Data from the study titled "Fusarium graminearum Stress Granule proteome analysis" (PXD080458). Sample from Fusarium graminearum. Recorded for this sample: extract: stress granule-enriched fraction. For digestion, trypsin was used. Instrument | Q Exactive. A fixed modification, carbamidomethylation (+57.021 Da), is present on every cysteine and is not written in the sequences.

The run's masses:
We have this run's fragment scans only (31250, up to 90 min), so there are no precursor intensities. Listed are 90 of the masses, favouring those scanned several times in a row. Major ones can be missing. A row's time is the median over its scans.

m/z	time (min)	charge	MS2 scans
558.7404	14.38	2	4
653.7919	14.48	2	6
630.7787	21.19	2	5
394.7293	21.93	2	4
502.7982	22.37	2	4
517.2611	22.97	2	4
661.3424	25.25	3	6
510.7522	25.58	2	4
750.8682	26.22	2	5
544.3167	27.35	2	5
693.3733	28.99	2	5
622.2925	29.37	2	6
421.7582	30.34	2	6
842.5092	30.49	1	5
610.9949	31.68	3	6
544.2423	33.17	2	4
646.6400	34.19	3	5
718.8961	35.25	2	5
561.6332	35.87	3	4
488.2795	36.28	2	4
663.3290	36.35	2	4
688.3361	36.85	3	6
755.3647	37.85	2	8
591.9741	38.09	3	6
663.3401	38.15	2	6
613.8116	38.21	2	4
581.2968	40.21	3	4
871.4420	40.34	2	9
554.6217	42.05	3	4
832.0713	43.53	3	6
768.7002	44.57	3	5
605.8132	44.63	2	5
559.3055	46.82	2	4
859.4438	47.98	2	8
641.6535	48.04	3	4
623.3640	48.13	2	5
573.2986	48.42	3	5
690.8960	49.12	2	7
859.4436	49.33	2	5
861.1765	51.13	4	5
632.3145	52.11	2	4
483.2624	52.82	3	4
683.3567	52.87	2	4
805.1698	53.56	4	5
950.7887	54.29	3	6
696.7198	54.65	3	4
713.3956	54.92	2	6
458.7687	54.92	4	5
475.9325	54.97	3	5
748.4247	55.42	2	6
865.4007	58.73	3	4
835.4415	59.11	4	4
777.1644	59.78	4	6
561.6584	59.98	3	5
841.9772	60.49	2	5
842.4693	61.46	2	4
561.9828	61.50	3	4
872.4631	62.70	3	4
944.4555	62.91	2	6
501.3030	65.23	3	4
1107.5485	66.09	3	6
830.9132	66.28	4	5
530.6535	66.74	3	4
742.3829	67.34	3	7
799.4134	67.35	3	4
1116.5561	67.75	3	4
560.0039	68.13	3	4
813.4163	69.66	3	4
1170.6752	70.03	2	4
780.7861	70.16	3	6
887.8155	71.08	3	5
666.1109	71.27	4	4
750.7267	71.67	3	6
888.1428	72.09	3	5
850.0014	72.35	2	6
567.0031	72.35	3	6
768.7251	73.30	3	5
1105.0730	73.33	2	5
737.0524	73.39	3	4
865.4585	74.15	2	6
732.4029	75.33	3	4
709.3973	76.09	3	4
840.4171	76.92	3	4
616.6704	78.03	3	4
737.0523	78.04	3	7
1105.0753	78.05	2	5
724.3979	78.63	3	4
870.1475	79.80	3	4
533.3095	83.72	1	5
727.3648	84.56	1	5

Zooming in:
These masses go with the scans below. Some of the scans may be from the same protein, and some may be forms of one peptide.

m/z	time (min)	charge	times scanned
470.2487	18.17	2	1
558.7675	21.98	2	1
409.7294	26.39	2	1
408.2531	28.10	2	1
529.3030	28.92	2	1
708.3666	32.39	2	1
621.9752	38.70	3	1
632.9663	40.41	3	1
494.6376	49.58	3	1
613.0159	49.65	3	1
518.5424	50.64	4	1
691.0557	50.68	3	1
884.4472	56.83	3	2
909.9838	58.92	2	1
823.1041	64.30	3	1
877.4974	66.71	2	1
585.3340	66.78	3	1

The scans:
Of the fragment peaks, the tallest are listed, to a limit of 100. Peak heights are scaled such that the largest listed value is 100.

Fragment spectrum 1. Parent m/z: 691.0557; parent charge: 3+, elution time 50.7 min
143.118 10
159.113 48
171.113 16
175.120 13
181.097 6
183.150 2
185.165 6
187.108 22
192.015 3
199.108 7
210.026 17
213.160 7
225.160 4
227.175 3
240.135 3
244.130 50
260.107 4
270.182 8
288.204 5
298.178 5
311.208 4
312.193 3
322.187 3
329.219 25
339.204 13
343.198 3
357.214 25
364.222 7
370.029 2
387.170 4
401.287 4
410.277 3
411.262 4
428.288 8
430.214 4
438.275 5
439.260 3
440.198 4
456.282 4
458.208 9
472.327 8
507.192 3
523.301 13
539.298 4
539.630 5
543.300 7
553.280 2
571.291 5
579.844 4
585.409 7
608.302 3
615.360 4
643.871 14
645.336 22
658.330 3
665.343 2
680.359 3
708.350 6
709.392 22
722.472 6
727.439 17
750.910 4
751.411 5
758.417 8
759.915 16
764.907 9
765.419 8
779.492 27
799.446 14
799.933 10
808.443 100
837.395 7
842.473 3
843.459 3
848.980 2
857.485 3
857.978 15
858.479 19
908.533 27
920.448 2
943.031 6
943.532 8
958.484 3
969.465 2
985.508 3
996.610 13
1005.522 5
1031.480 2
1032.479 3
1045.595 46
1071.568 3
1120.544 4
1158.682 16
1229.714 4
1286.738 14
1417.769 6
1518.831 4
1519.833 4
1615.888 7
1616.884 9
Putative peptide: SVGLVPTMGALHEGHLALIR 99%
Identified fragments: 175.120 y1; 288.204 y2; 401.287 y3; 472.327 y4; 585.409 y5; 722.472 y6; 779.492 y7; 908.533 y8; 1045.595 y9; 523.301 y9^2; 1158.682 y10; 579.844 y10^2; 1229.714 y11; 615.360 y11^2; 1286.738 y12; 643.871 y12^2; 1417.769 y13; 709.392 y13^2; 1518.831 y14; 759.915 y14^2; 1615.888 y15; 808.443 y15^2; 857.978 y16^2; 943.031 y18^2; 187.108 b2; 244.130 b3; 357.214 b4; 456.282 b5; 750.910 y14-H2O^2; 751.411 y14-NH3^2; 799.933 y15-NH3^2; 848.980 y16-H2O^2; 339.204 b4-H2O; 438.275 b5-H2O; 159.113 a2; 329.219 a4; 428.288 a5; 143.118 internal GL-CO; 171.113 internal GL; 181.097 internal PT-H2O; 185.165 internal LV-CO; 199.108 internal PT; 213.160 internal LV; 227.175 internal LI; 260.107 internal MGA; 270.182 internal VGL; 298.178 internal VPT; 322.187 internal ALH; 387.170 internal PTMG; 411.262 internal LVPT; 458.208 internal PTMGA; 571.291 internal PTMGAL; 858.479 y16^2 iso1; 943.532 y18^2 iso1; 1519.833 y14 iso1; 1616.884 y15 iso1

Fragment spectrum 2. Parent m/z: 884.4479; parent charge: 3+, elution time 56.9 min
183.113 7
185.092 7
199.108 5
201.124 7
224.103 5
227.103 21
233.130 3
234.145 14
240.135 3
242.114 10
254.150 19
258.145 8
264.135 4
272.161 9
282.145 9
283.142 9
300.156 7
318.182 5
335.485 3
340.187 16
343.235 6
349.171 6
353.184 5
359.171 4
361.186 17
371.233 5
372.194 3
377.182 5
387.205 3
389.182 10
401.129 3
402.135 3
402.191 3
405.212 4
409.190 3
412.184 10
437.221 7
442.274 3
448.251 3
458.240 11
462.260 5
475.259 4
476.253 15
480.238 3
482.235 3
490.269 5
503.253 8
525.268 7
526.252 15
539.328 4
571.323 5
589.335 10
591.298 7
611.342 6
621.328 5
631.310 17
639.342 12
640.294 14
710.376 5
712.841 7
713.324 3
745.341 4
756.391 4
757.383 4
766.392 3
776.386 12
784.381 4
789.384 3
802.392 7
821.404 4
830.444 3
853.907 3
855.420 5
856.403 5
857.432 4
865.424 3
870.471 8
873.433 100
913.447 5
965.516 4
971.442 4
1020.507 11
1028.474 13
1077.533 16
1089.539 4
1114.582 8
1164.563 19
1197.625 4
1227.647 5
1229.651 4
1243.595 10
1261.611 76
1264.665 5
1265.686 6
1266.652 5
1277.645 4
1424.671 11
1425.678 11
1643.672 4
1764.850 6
Putative peptide: ISAVFAPTTPEIYPSGFPGQEIDSK 99%
Identified fragments: 234.145 y2; 349.171 y3; 462.260 y4; 591.298 y5; 776.386 y7; 873.433 y8; 437.221 y8^2; 1020.507 y9; 1077.533 y10; 1164.563 y11; 1261.611 y12; 631.310 y12^2; 1424.671 y13; 712.841 y13^2; 201.124 b2; 272.161 b3; 371.233 b4; 589.335 b6; 1114.582 b11; 1227.647 b12; 855.420 y8-H2O; 856.403 y8-NH3; 1243.595 y12-H2O; 183.113 b2-H2O; 254.150 b3-H2O; 571.323 b6-H2O; 870.471 b9-H2O; 343.235 a4; 185.092 internal PS; 199.108 internal PT; 224.103 internal PSG-H2O; 227.103 internal PE; 240.135 internal SAV-H2O; 242.114 internal PSG; 258.145 internal SAV; 282.145 internal PTT-H2O; 283.142 internal PGQ; 300.156 internal PTT; 318.182 internal AVF; 340.187 internal PEI; 359.171 internal GFPG; 389.182 internal PSGF; 405.212 internal SAVF; 412.184 internal PGQE; 503.253 internal PEIY; 525.268 internal PGQEI; 526.252 internal PTTPE; 639.342 internal PTTPEI; 640.294 internal PGQEID; 1425.678 y13 iso1

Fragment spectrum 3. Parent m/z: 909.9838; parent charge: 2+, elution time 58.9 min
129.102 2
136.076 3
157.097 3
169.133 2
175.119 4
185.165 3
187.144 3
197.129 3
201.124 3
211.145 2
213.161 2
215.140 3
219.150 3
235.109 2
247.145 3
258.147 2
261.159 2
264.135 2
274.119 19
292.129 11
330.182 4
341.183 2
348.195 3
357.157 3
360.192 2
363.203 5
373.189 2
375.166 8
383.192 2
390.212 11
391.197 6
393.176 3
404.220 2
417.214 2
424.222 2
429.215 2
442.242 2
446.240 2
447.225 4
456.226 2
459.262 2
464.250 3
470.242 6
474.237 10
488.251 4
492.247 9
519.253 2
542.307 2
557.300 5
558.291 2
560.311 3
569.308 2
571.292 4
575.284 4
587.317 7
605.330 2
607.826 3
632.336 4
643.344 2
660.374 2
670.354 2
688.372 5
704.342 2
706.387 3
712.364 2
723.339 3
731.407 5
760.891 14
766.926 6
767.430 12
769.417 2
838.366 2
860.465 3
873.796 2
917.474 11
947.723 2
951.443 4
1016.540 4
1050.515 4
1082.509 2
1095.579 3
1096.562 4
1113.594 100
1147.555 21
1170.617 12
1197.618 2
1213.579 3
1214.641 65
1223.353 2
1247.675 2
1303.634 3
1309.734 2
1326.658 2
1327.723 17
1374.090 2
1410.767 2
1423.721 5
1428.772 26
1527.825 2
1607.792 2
Putative peptide: GSFVTITPVGEVLEGASR 99%
Identified fragments: 175.119 y1; 390.212 y4; 519.253 y5; 632.336 y6; 731.407 y7; 917.474 y9; 1016.540 y10; 1113.594 y11; 557.300 y11^2; 1214.641 y12; 607.826 y12^2; 1327.723 y13; 1428.772 y14; 292.129 b3; 391.197 b4; 492.247 b5; 605.330 b6; 1095.579 y11-H2O; 1096.562 y11-NH3; 1197.618 y12-NH3; 1410.767 y14-H2O; 274.119 b3-H2O; 373.189 b4-H2O; 474.237 b5-H2O; 587.317 b6-H2O; 688.372 b7-H2O; 264.135 a3; 363.203 a4; 464.250 a5; 129.102 internal VG-CO; 157.097 internal VG; 169.133 internal PV-CO; 185.165 internal VL-CO; 187.144 internal TI-CO; 197.129 internal PV; 201.124 internal VT; 213.161 internal VL; 215.140 internal TI; 219.150 internal FV-CO; 235.109 internal SF; 247.145 internal FV; 330.182 internal FVT-H2O; 348.195 internal FVT; 383.192 internal PVGE

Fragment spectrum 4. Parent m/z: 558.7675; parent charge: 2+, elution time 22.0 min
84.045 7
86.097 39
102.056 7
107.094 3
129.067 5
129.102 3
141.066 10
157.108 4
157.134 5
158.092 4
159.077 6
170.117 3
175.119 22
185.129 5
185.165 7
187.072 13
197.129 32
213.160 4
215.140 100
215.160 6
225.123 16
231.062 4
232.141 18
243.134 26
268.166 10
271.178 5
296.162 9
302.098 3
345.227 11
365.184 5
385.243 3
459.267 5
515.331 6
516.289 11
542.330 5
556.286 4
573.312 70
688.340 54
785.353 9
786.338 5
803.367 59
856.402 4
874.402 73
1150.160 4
Putative peptide: ELADDGGNLGR 99%
Identified fragments: 175.119 y1; 232.141 y2; 345.227 y3; 459.267 y4; 516.289 y5; 573.312 y6; 688.340 y7; 803.367 y8; 874.402 y9; 243.134 b2; 157.108 y1-H2O; 158.092 y1-NH3; 556.286 y6-NH3; 785.353 y8-H2O; 786.338 y8-NH3; 225.123 b2-H2O; 296.162 b3-H2O; 102.056 a1; 215.140 a2; 157.134 internal LA-CO; 159.077 internal AD-CO; 185.129 internal LA; 187.072 internal AD; 231.062 internal DD; 302.098 internal ADD; 84.045 immonium E-H2O; 86.097 immonium L/I

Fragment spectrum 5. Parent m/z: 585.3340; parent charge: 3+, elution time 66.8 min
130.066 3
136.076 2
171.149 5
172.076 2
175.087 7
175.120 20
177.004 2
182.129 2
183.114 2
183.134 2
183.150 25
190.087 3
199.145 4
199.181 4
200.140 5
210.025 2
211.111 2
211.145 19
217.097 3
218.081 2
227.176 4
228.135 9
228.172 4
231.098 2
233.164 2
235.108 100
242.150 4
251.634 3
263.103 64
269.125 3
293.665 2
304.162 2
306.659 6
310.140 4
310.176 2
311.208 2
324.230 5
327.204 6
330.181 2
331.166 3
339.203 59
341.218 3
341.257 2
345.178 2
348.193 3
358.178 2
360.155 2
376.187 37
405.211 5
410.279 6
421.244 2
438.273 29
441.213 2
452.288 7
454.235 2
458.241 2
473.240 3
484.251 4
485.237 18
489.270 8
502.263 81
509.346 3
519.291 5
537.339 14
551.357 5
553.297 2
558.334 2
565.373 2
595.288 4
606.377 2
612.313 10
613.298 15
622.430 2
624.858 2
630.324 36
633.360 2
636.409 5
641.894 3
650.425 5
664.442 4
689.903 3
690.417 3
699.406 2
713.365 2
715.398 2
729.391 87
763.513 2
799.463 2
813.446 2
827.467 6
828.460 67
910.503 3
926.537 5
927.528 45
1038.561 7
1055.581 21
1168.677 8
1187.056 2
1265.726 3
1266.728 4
Putative peptide: DFILPLQVVVQPTER 99%
Identified fragments: 175.120 y1; 304.162 y2; 405.211 y3; 502.263 y4; 251.634 y4^2; 630.324 y5; 729.391 y6; 828.460 y7; 927.528 y8; 1055.581 y9; 1168.677 y10; 1265.726 y11; 633.360 y11^2; 689.903 y12^2; 263.103 b2; 376.187 b3; 489.270 b4; 699.406 b6; 827.467 b7; 926.537 b8; 484.251 y4-H2O; 485.237 y4-NH3; 612.313 y5-H2O; 613.298 y5-NH3; 306.659 y5-H2O^2; 910.503 y8-NH3; 1038.561 y9-NH3; 519.291 y9-H2O^2; 624.858 y11-NH3^2; 358.178 b3-H2O; 235.108 a2; 348.193 a3; 171.149 internal VV-CO; 183.150 internal LP-CO; 199.145 internal VV; 199.181 internal IL-CO; 200.140 internal QV-CO; 211.145 internal LP; 227.176 internal IL; 228.135 internal QV; 231.098 internal TE; 242.150 internal LQ; 324.230 internal ILP; 327.204 internal QVV; 339.203 internal PLQ; 341.218 internal LQV; 438.273 internal PLQV; 452.288 internal LPLQ; 537.339 internal PLQVV; 636.409 internal PLQVVV; 1266.728 y11 iso1

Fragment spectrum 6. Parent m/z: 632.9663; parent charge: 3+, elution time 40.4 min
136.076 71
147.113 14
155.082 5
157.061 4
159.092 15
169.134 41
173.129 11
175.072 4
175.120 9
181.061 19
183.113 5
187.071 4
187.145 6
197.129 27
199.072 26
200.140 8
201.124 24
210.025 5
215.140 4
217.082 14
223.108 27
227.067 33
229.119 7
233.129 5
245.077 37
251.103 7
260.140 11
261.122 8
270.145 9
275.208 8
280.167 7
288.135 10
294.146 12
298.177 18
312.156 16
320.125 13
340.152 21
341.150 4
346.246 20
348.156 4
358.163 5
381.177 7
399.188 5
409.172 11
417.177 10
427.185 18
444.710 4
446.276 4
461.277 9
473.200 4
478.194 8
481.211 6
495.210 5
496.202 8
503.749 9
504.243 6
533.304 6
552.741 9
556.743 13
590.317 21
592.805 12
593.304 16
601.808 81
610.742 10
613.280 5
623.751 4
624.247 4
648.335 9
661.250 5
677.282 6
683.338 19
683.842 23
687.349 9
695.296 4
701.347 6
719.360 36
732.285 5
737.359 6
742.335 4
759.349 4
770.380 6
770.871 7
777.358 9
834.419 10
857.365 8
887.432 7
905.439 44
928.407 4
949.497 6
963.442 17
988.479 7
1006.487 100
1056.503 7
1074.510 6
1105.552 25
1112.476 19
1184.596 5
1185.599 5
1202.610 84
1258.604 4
Putative peptide: EDLSSYPVTWEEDAKK 99%
Identified fragments: 147.113 y1; 275.208 y2; 346.246 y3; 461.277 y4; 590.317 y5; 719.360 y6; 905.439 y7; 1006.487 y8; 503.749 y8^2; 1105.552 y9; 1202.610 y10; 601.808 y10^2; 683.338 y11^2; 770.380 y13^2; 245.077 b2; 358.163 b3; 695.296 b6; 701.347 y6-H2O; 887.432 y7-H2O; 444.710 y7-NH3^2; 988.479 y8-H2O; 1184.596 y10-H2O; 592.805 y10-H2O^2; 227.067 b2-H2O; 340.152 b3-H2O; 427.185 b4-H2O; 677.282 b6-H2O; 217.082 a2; 157.061 internal SS-H2O; 169.134 internal PV-CO; 173.129 internal LS-CO; 175.072 internal SS; 183.113 internal LS-H2O; 187.071 internal DA; 197.129 internal PV; 200.140 internal AK; 201.124 internal LS; 223.108 internal SY-CO; 229.119 internal DL; 233.129 internal YP-CO; 251.103 internal SY; 260.140 internal TW-CO; 261.122 internal YP; 280.167 internal PVT-H2O; 288.135 internal TW; 298.177 internal PVT; 348.156 internal SYP; 417.177 internal TWE; 136.076 immonium Y; 159.092 immonium W; 593.304 y10-H2O^2 iso1; 683.842 y11^2 iso1; 1185.599 y10-H2O iso1

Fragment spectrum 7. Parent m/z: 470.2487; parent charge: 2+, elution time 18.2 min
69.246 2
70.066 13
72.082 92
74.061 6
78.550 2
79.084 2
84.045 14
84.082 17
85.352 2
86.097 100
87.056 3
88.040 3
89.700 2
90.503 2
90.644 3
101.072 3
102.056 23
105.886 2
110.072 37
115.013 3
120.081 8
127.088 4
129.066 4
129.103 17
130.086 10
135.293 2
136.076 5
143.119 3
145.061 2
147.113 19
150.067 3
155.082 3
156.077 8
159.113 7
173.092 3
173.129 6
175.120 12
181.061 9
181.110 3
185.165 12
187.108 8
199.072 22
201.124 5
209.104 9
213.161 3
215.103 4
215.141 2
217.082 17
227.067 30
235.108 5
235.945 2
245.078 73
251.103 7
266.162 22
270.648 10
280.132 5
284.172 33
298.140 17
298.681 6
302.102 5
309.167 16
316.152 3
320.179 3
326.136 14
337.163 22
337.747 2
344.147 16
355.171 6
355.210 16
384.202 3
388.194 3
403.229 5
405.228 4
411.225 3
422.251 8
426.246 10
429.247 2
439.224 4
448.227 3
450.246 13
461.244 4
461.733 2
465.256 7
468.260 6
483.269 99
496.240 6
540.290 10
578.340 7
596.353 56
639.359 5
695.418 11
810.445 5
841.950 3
Putative peptide: EDVLGAAHK 99%
Identified fragments: 147.113 y1; 284.172 y2; 355.210 y3; 426.246 y4; 483.269 y5; 596.353 y6; 298.681 y6^2; 695.418 y7; 810.445 y8; 245.078 b2; 344.147 b3; 129.103 y1-H2O; 130.086 y1-NH3; 266.162 y2-H2O; 227.067 b2-H2O; 326.136 b3-H2O; 439.224 b4-H2O; 496.240 b5-H2O; 388.194 b8-H2O^2; 102.056 a1; 217.082 a2; 316.152 a3; 461.244 precursor-H2O^2; 461.733 precursor-NH3^2; 101.072 internal GA-CO; 129.066 internal GA; 181.110 internal AH-CO; 185.165 internal VL-CO; 187.108 internal DV-CO; 209.104 internal AH; 213.161 internal VL; 215.103 internal DV; 337.163 internal GAAH; 72.082 immonium V; 84.045 immonium E-H2O; 84.082 immonium K-NH3; 86.097 immonium L/I; 88.040 immonium D; 110.072 immonium H

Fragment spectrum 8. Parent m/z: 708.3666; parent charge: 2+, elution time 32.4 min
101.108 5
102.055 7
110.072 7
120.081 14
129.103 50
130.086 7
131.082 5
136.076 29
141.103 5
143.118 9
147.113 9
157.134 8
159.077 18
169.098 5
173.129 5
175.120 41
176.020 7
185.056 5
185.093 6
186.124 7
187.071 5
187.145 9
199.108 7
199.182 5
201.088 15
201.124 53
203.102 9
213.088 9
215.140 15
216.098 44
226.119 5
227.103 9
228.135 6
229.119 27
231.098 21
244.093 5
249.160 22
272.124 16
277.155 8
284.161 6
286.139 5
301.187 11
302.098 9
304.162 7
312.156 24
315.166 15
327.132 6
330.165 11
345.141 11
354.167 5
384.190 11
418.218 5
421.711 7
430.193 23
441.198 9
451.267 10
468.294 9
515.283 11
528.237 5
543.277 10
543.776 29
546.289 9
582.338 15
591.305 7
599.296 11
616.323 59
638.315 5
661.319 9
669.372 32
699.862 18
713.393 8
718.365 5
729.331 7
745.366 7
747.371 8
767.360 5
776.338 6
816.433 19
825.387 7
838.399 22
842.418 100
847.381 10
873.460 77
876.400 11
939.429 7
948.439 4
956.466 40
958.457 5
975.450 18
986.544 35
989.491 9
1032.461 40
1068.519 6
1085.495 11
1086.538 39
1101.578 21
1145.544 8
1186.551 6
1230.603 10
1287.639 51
Putative peptide: KGEDLGFSGGPPVR 99%
Identified fragments: 175.120 y1; 468.294 y4; 582.338 y6; 669.372 y7; 816.433 y8; 873.460 y9; 986.544 y10; 1101.578 y11; 1230.603 y12; 1287.639 y13; 186.124 b2; 315.166 b3; 430.193 b4; 543.277 b5; 747.371 b7; 948.439 b10; 451.267 y4-NH3; 169.098 b2-NH3; 101.108 a1; 515.283 a5; 699.862 precursor-NH3^2; 286.139 internal DLG; 302.098 internal GED; 102.055 immonium E; 120.081 immonium F
Looks chimeric with: EAALGGAADDLEER/2 at m/z 708.83, with 201.088 b2; 272.124 b3; 304.162 y2; 546.289 y4; 661.319 y5; 847.381 y7; 1032.461 y10; 1145.544 y11

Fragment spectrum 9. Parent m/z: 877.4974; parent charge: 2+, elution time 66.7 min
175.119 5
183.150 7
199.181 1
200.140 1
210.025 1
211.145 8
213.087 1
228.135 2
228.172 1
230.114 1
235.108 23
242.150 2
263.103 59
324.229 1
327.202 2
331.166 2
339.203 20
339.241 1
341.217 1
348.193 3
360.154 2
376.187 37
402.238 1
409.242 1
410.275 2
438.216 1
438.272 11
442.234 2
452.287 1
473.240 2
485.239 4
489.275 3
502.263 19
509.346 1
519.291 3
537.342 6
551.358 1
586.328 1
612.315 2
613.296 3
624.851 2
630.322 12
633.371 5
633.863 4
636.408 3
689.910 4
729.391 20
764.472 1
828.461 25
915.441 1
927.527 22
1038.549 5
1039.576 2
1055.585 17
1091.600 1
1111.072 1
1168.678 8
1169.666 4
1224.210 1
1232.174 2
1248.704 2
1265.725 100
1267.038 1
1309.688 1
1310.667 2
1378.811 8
Same neutral mass as scan 5, at another charge and at about the same time. Shared peaks include scan 5's y6, y7, y8, y9, y10, y11, y11^2 and y12^2.
Putative peptide: DFILPLQVVVQPTER 99%
Identified fragments: 175.119 y1; 502.263 y4; 630.322 y5; 729.391 y6; 828.461 y7; 927.527 y8; 1055.585 y9; 1168.678 y10; 1265.725 y11; 633.371 y11^2; 1378.811 y12; 689.910 y12^2; 263.103 b2; 376.187 b3; 489.275 b4; 586.328 b5; 485.239 y4-NH3; 612.315 y5-H2O; 613.296 y5-NH3; 519.291 y9-H2O^2; 1248.704 y11-NH3; 624.851 y11-NH3^2; 235.108 a2; 348.193 a3; 183.150 internal LP-CO; 200.140 internal QV-CO; 211.145 internal LP; 228.135 internal QV; 242.150 internal LQ; 324.229 internal ILP; 327.202 internal QVV; 339.203 internal PLQ; 341.217 internal LQV; 438.272 internal PLQV; 452.287 internal LPLQ; 537.342 internal PLQVV; 636.408 internal PLQVVV

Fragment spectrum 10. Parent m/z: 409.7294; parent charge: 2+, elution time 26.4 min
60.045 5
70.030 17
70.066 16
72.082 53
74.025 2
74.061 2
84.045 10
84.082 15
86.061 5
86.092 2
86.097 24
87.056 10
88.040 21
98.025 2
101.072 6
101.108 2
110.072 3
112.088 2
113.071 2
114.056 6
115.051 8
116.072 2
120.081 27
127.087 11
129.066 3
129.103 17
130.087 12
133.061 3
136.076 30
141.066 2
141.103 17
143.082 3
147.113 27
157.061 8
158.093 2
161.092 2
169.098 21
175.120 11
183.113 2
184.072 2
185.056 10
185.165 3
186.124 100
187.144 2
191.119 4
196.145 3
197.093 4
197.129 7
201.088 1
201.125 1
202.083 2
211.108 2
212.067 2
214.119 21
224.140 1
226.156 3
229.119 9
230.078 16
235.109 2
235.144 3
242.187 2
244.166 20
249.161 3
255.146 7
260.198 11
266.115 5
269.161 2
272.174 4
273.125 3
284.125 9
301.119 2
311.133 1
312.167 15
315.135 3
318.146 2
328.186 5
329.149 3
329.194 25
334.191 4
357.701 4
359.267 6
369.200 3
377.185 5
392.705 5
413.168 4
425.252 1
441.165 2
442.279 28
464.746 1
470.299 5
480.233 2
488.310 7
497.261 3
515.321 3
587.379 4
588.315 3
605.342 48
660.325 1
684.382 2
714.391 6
Putative peptide: NVYLGPR 99%
Identified fragments: 175.120 y1; 272.174 y2; 329.194 y3; 442.279 y4; 605.342 y5; 214.119 b2; 377.185 b3; 158.093 y1-NH3; 255.146 y2-NH3; 312.167 y3-NH3; 425.252 y4-NH3; 588.315 y5-NH3; 197.093 b2-NH3; 87.056 a1; 186.124 a2; 70.066 immonium P; 72.082 immonium V; 86.097 immonium L/I; 112.088 immonium R-NH3; 136.076 immonium Y

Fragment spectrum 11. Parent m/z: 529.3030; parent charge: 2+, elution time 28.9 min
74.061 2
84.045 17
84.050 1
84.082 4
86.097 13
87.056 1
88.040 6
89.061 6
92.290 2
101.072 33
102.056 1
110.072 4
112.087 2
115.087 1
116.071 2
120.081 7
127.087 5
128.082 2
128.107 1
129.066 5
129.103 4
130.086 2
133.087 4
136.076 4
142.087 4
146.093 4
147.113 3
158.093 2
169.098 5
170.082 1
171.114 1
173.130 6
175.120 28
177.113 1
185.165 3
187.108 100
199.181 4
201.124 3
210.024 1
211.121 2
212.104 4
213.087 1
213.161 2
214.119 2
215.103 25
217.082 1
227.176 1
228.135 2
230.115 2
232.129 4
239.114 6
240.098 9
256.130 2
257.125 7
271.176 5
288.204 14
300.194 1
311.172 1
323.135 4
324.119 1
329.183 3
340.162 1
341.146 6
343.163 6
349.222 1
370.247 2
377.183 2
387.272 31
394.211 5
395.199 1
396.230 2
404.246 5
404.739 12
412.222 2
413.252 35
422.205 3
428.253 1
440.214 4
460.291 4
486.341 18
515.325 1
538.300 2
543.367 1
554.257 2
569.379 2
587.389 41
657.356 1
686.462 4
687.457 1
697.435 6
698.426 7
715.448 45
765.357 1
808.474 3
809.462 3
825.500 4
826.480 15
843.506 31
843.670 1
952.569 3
Putative peptide: DVQQTVVIR 99%
Identified fragments: 175.120 y1; 288.204 y2; 387.272 y3; 486.341 y4; 587.389 y5; 715.448 y6; 843.506 y7; 215.103 b2; 343.163 b3; 158.093 y1-NH3; 271.176 y2-NH3; 370.247 y3-NH3; 569.379 y5-H2O; 697.435 y6-H2O; 698.426 y6-NH3; 349.222 y6-H2O^2; 825.500 y7-H2O; 826.480 y7-NH3; 413.252 y7-H2O^2; 554.257 b5-H2O; 88.040 a1; 187.108 a2; 173.130 internal TV-CO; 185.165 internal VI-CO; 201.124 internal TV; 212.104 internal QT-H2O; 213.161 internal VI; 228.135 internal VQ; 230.115 internal QT; 257.125 internal QQ; 300.194 internal TVV; 311.172 internal QTV-H2O; 329.183 internal QTV; 428.253 internal QTVV; 74.061 immonium T; 84.045 immonium Q-NH3; 86.097 immonium L/I; 101.072 immonium Q; 112.087 immonium R-NH3

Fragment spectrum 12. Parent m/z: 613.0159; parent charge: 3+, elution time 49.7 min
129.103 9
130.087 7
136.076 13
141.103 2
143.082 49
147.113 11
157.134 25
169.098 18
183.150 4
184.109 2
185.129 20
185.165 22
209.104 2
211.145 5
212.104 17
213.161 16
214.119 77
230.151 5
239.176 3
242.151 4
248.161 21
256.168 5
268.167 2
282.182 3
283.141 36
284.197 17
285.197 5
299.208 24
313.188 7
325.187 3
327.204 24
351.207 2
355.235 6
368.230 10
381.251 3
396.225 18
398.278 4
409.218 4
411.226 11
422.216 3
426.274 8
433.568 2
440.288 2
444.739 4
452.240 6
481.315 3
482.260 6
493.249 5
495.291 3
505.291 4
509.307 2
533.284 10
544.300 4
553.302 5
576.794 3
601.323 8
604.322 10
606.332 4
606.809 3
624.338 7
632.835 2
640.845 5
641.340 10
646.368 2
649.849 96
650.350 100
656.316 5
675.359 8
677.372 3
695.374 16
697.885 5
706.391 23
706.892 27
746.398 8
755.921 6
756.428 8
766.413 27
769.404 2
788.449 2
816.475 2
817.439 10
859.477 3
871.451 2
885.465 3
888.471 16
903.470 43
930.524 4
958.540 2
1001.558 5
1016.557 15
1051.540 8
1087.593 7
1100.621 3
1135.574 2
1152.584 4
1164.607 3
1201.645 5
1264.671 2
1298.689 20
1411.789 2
Putative peptide: AAAIVLPNALHAAAAAYTK 99%
Identified fragments: 147.113 y1; 248.161 y2; 411.226 y3; 482.260 y4; 553.302 y5; 624.338 y6; 695.374 y7; 766.413 y8; 903.470 y9; 452.240 y9^2; 1016.557 y10; 1087.593 y11; 544.300 y11^2; 1201.645 y12; 601.323 y12^2; 1298.689 y13; 649.849 y13^2; 706.391 y14^2; 755.921 y15^2; 143.082 b2; 214.119 b3; 327.204 b4; 426.274 b5; 129.103 y1-H2O; 130.087 y1-NH3; 230.151 y2-H2O; 606.332 y6-H2O; 885.465 y9-H2O; 640.845 y13-H2O^2; 641.340 y13-NH3^2; 299.208 a4; 398.278 a5; 157.134 internal AI-CO; 183.150 internal LP-CO; 184.109 internal PN-CO; 185.129 internal AI; 185.165 internal IV-CO; 209.104 internal HA; 211.145 internal LP; 212.104 internal PN; 213.161 internal IV; 256.168 internal AAI; 283.141 internal PNA; 284.197 internal AIV; 325.187 internal LPN; 355.235 internal AAIV; 396.225 internal LPNA; 533.284 internal PNALH; 604.322 internal PNALHA; 136.076 immonium Y; 650.350 y13^2 iso1; 706.892 y14^2 iso1; 756.428 y15^2 iso1

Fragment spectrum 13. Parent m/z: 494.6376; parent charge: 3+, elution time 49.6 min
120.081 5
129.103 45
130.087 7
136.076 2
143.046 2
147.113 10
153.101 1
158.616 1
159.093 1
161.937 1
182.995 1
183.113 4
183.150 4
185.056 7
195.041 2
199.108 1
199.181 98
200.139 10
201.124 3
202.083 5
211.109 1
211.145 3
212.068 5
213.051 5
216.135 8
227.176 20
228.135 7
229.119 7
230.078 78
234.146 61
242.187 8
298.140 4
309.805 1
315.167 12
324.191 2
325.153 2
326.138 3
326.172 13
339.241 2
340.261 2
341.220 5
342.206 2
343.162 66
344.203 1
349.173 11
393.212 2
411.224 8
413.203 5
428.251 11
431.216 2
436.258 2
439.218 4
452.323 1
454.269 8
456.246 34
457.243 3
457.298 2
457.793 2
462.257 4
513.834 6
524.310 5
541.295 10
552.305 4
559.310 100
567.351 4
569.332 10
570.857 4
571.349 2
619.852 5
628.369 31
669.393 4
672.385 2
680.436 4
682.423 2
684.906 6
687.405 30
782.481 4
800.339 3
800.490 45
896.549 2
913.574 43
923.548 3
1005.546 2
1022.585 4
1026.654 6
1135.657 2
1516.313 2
Putative peptide: LIDNIILKPLDSK 99%
Identified fragments: 147.113 y1; 234.146 y2; 349.173 y3; 462.257 y4; 559.310 y5; 687.405 y6; 344.203 y6^2; 800.490 y7; 913.574 y8; 1026.654 y9; 513.834 y9^2; 570.857 y10^2; 628.369 y11^2; 684.906 y12^2; 227.176 b2; 342.206 b3; 456.246 b4; 569.332 b5; 129.103 y1-H2O; 130.087 y1-NH3; 216.135 y2-H2O; 541.295 y5-H2O; 669.393 y6-H2O; 782.481 y7-H2O; 896.549 y8-NH3; 619.852 y11-NH3^2; 324.191 b3-H2O; 439.218 b4-NH3; 552.305 b5-NH3; 199.181 a2; 428.251 a4; 183.150 internal PL-CO; 200.139 internal NI-CO; 201.124 internal ID-CO; 202.083 internal DN-CO; 211.145 internal PL; 228.135 internal NI; 229.119 internal ID; 230.078 internal DN; 242.187 internal LK; 326.172 internal PLD; 339.241 internal LKP; 340.261 internal IIL; 341.220 internal NII; 343.162 internal IDN; 413.203 internal PLDS; 452.323 internal ILKP; 454.269 internal KPLD

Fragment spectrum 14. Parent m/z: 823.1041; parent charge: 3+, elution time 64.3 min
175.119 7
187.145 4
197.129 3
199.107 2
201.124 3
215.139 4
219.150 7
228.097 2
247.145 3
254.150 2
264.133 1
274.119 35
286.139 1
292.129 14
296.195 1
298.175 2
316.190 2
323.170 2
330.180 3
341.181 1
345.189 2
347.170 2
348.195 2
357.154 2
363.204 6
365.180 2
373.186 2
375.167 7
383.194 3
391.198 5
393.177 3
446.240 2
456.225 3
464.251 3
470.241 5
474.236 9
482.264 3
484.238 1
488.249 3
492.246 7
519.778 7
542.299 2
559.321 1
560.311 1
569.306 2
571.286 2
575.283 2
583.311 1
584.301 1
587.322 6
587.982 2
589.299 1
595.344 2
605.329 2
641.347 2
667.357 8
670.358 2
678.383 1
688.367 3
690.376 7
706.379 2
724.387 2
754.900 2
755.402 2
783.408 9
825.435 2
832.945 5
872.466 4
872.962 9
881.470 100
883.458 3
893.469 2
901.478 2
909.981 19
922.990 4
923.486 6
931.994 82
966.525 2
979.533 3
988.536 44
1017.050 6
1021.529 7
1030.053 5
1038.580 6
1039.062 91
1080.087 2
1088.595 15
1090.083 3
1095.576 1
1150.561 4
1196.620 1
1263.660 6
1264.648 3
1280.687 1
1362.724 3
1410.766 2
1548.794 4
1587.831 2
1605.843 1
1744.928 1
Relative to scan 3, the neutral mass is about 648.34 Da heavier. Recurring here: that scan's b3, b4, b5, b6 and y1. Moved by the same mass, divided by the ion's charge: scan 3's y6 to 1280.687 (y11 here), y11^2 to 881.470 (y16^2 here), y12^2 to 931.994 (y17^2 here).
Putative peptide: GSFVTITPVGEVLEGASRPTFFR 99%
Identified fragments: 175.119 y1; 667.357 y5; 519.778 y9^2; 584.301 y10^2; 1280.687 y11; 690.376 y12^2; 754.900 y13^2; 783.408 y14^2; 832.945 y15^2; 881.470 y16^2; 931.994 y17^2; 988.536 y18^2; 1039.062 y19^2; 1088.595 y20^2; 292.129 b3; 391.198 b4; 492.246 b5; 605.329 b6; 706.379 b7; 893.469 y7-NH3; 482.264 y8-H2O^2; 1021.529 y9-NH3; 1150.561 y10-NH3; 1263.660 y11-NH3; 1362.724 y12-NH3; 1548.794 y14-NH3; 872.466 y16-H2O^2; 872.962 y16-NH3^2; 922.990 y17-H2O^2; 923.486 y17-NH3^2; 979.533 y18-H2O^2; 1030.053 y19-H2O^2; 1080.087 y20-NH3^2; 274.119 b3-H2O; 373.186 b4-H2O; 474.236 b5-H2O; 587.322 b6-H2O; 688.367 b7-H2O; 264.133 a3; 363.204 a4; 464.251 a5; 678.383 a7; 187.145 internal TI-CO; 197.129 internal PV; 199.107 internal TP; 201.124 internal VT; 215.139 internal TI; 219.150 internal FV-CO; 247.145 internal FV; 254.150 internal PVG; 286.139 internal VGE; 298.175 internal TPV; 316.190 internal TIT; 330.180 internal FVT-H2O; 348.195 internal FVT; 383.194 internal PVGE; 595.344 internal PVGEVL; 755.402 y13^2 iso1

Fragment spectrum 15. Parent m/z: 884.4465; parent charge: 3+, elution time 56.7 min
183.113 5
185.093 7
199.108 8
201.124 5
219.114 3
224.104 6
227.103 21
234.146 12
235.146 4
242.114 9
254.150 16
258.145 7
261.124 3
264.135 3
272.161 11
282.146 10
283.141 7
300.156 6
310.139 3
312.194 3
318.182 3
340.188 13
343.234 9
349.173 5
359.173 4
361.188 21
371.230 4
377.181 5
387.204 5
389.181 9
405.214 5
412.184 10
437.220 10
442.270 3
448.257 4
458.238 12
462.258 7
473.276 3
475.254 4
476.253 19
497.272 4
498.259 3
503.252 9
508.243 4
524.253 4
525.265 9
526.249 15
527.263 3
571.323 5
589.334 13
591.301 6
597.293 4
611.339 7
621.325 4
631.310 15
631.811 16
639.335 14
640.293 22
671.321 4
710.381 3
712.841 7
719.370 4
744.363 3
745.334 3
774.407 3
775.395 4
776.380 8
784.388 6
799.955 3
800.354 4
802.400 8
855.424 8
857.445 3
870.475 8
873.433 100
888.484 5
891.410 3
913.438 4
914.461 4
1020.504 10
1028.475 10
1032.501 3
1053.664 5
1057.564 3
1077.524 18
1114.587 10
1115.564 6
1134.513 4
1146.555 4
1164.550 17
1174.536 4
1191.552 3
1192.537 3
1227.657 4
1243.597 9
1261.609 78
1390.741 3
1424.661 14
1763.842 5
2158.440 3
Same precursor as scan 2 and at about the same time. The peaks in common include that scan's y8^2, y9, y10, y11, y12, y12^2, y13 and y13^2.
Putative peptide: ISAVFAPTTPEIYPSGFPGQEIDSK 99%
Identified fragments: 234.146 y2; 349.173 y3; 462.258 y4; 591.301 y5; 776.380 y7; 873.433 y8; 437.220 y8^2; 1020.504 y9; 1077.524 y10; 1164.550 y11; 1261.609 y12; 631.310 y12^2; 1424.661 y13; 712.841 y13^2; 1763.842 y16; 201.124 b2; 272.161 b3; 371.230 b4; 589.334 b6; 888.484 b9; 1114.587 b11; 1227.657 b12; 1390.741 b13; 855.424 y8-H2O; 1146.555 y11-H2O; 1243.597 y12-H2O; 183.113 b2-H2O; 254.150 b3-H2O; 571.323 b6-H2O; 870.475 b9-H2O; 343.234 a4; 185.093 internal PS; 199.108 internal PT; 219.114 internal FA; 224.104 internal PSG-H2O; 227.103 internal PE; 242.114 internal PSG; 258.145 internal SAV; 261.124 internal YP; 282.146 internal PTT-H2O; 283.141 internal PGQ; 300.156 internal PTT; 318.182 internal AVF; 340.188 internal PEI; 359.173 internal GFPG; 389.181 internal PSGF; 405.214 internal SAVF; 412.184 internal PGQE; 503.252 internal PEIY; 525.265 internal PGQEI; 526.249 internal PTTPE; 639.335 internal PTTPEI; 640.293 internal PGQEID; 631.811 y12^2 iso1

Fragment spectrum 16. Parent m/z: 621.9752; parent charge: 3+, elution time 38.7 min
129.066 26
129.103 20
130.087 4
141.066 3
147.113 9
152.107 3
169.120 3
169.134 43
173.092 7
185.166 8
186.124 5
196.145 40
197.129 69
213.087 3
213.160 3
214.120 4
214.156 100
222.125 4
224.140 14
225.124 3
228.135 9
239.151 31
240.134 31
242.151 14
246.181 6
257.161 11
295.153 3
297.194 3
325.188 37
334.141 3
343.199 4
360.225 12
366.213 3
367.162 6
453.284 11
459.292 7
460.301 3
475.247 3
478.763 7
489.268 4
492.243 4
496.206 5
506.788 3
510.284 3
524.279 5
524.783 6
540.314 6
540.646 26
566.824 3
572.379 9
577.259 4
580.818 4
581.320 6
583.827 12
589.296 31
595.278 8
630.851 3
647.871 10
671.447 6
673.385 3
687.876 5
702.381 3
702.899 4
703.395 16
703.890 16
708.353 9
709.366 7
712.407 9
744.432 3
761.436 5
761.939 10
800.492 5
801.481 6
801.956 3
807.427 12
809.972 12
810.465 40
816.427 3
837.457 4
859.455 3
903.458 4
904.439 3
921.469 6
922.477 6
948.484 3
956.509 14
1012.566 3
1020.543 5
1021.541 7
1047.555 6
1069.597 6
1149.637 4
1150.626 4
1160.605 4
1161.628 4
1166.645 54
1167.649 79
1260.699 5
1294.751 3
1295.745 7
Putative peptide: VIDAFASEQSNLPSTER 90%
Identified fragments: 492.243 y4; 589.296 y5; 295.153 y5^2; 702.381 y6; 816.427 y7; 903.458 y8; 213.160 b2; 185.166 a2
Looks chimeric with: QIPVQKPGPDEVLVNVK/3 at m/z 620.69, with 147.113 y1; 242.151 b2; 246.181 y2; 360.225 y3; 459.292 y4; 572.379 y5; 671.447 y6; 800.492 y7; 1012.566 y9; 1069.597 y10; 1166.645 y11

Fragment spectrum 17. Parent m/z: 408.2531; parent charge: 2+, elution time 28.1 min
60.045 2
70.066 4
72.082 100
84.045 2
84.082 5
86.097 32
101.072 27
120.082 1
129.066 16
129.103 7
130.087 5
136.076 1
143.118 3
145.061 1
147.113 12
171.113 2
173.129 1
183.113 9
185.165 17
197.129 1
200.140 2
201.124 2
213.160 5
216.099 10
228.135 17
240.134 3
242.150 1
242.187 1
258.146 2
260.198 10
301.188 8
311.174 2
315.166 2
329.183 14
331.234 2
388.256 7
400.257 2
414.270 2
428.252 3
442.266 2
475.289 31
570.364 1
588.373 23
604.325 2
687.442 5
Putative peptide: GAVLSGAIK 99%
Identified fragments: 147.113 y1; 260.198 y2; 331.234 y3; 388.256 y4; 475.289 y5; 588.373 y6; 687.442 y7; 129.066 b2; 228.135 b3; 428.252 b5; 129.103 y1-H2O; 130.087 y1-NH3; 242.187 y2-H2O; 570.364 y6-H2O; 101.072 a2; 200.140 a3; 400.257 a5; 143.118 internal AV-CO; 145.061 internal SG; 171.113 internal AV; 173.129 internal LS-CO; 183.113 internal LS-H2O; 185.165 internal VL-CO; 201.124 internal LS; 213.160 internal VL; 216.099 internal SGA; 240.134 internal LSG-H2O; 242.150 internal GAI; 258.146 internal LSG; 329.183 internal LSGA; 60.045 immonium S; 72.082 immonium V; 84.082 immonium K-NH3; 86.097 immonium L/I

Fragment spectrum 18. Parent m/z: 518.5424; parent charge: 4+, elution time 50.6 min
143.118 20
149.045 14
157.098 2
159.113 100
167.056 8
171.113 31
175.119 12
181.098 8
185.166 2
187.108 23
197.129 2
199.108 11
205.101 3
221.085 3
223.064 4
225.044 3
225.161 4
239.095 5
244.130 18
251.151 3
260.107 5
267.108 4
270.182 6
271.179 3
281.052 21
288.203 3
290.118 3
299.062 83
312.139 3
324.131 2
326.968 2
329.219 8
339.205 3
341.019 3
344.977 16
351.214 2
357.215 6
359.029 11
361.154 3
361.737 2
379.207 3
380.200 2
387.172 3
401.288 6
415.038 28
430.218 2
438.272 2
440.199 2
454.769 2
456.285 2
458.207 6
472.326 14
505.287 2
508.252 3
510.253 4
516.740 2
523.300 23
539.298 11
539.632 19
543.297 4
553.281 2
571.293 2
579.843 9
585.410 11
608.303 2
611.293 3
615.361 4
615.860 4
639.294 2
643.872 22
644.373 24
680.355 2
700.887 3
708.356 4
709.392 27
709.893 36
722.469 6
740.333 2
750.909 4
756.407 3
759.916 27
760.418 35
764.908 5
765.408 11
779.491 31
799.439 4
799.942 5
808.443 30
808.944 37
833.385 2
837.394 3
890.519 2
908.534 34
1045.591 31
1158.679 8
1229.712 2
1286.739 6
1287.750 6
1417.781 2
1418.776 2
Same neutral mass as scan 1, in a different charge state and at about the same time. Shared peaks include scan 1's y11, y11^2, y12, y12^2, y13, y13^2, y14^2 and y15^2.
Putative peptide: SVGLVPTMGALHEGHLALIR 99%
Identified fragments: 175.119 y1; 288.203 y2; 401.288 y3; 472.326 y4; 585.410 y5; 722.469 y6; 361.737 y6^2; 779.491 y7; 908.534 y8; 454.769 y8^2; 1045.591 y9; 523.300 y9^2; 1158.679 y10; 579.843 y10^2; 1229.712 y11; 615.361 y11^2; 1286.739 y12; 643.872 y12^2; 1417.781 y13; 709.392 y13^2; 759.916 y14^2; 808.443 y15^2; 539.298 y15^3; 187.108 b2; 244.130 b3; 357.215 b4; 456.285 b5; 271.179 y2-NH3; 890.519 y8-H2O; 750.909 y14-H2O^2; 799.439 y15-H2O^2; 339.205 b4-H2O; 438.272 b5-H2O; 159.113 a2; 329.219 a4; 143.118 internal GL-CO; 157.098 internal VG; 171.113 internal GL; 181.098 internal PT-H2O; 197.129 internal VP; 199.108 internal PT; 251.151 internal LH; 260.107 internal MGA; 267.108 internal HE; 270.182 internal VGL; 290.118 internal TMG; 324.131 internal HEG; 361.154 internal TMGA; 379.207 internal GALH; 387.172 internal PTMG; 458.207 internal PTMGA; 571.293 internal PTMGAL; 539.632 y15^3 iso1; 615.860 y11^2 iso1; 644.373 y12^2 iso1; 709.893 y13^2 iso1; 760.418 y14^2 iso1; 799.942 y15-H2O^2 iso1; 808.944 y15^2 iso1; 1287.750 y12 iso1; 1418.776 y13 iso1

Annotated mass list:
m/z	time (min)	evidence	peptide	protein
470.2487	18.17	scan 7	EDVLGAAHK	Pantoate--beta-alanine ligase (I1RK03)
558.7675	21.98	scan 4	ELADDGGNLGR	Pantoate--beta-alanine ligase (I1RK03)
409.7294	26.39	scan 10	NVYLGPR	Pantoate--beta-alanine ligase (I1RK03)
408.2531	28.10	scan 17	GAVLSGAIK	Pantoate--beta-alanine ligase (I1RK03)
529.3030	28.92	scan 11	DVQQTVVIR	Pantoate--beta-alanine ligase (I1RK03)
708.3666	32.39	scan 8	KGEDLGFSGGPPVR	Pantoate--beta-alanine ligase (I1RK03)
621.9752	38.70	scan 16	VIDAFASEQSNLPSTER	Pantoate--beta-alanine ligase (I1RK03)
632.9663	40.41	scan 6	EDLSSYPVTWEEDAKK	Pantoate--beta-alanine ligase (I1RK03)
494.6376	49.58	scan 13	LIDNIILKPLDSK	Pantoate--beta-alanine ligase (I1RK03)
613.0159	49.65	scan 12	AAAIVLPNALHAAAAAYTK	Pantoate--beta-alanine ligase (I1RK03)
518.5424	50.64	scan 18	SVGLVPTMGALHEGHLALIR	Pantoate--beta-alanine ligase (I1RK03)
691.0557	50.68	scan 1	SVGLVPTMGALHEGHLALIR	Pantoate--beta-alanine ligase (I1RK03)
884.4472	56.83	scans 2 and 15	ISAVFAPTTPEIYPSGFPGQEIDSK	Pantoate--beta-alanine ligase (I1RK03)
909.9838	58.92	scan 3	GSFVTITPVGEVLEGASR	Pantoate--beta-alanine ligase (I1RK03)
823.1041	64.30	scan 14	GSFVTITPVGEVLEGASRPTFFR	Pantoate--beta-alanine ligase (I1RK03)
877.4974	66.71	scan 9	DFILPLQVVVQPTER	Pantoate--beta-alanine ligase (I1RK03)
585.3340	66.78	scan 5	DFILPLQVVVQPTER	Pantoate--beta-alanine ligase (I1RK03)

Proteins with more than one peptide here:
- Scans 1, 2, 3, 4, 5, 6, 7, 8, 9, 10, 11, 12, 13, 14, 15, 16, 17 and 18: 15 peptides of Pantoate--beta-alanine ligase (FG04187.1, I1RK03, Gibberella zeae). These scans cover residues 60-79, 103-118, 125-183, 207-215, 220-234, 245-251, 254-272, 279-304, 331-339 and 348-374 of its 376 residues.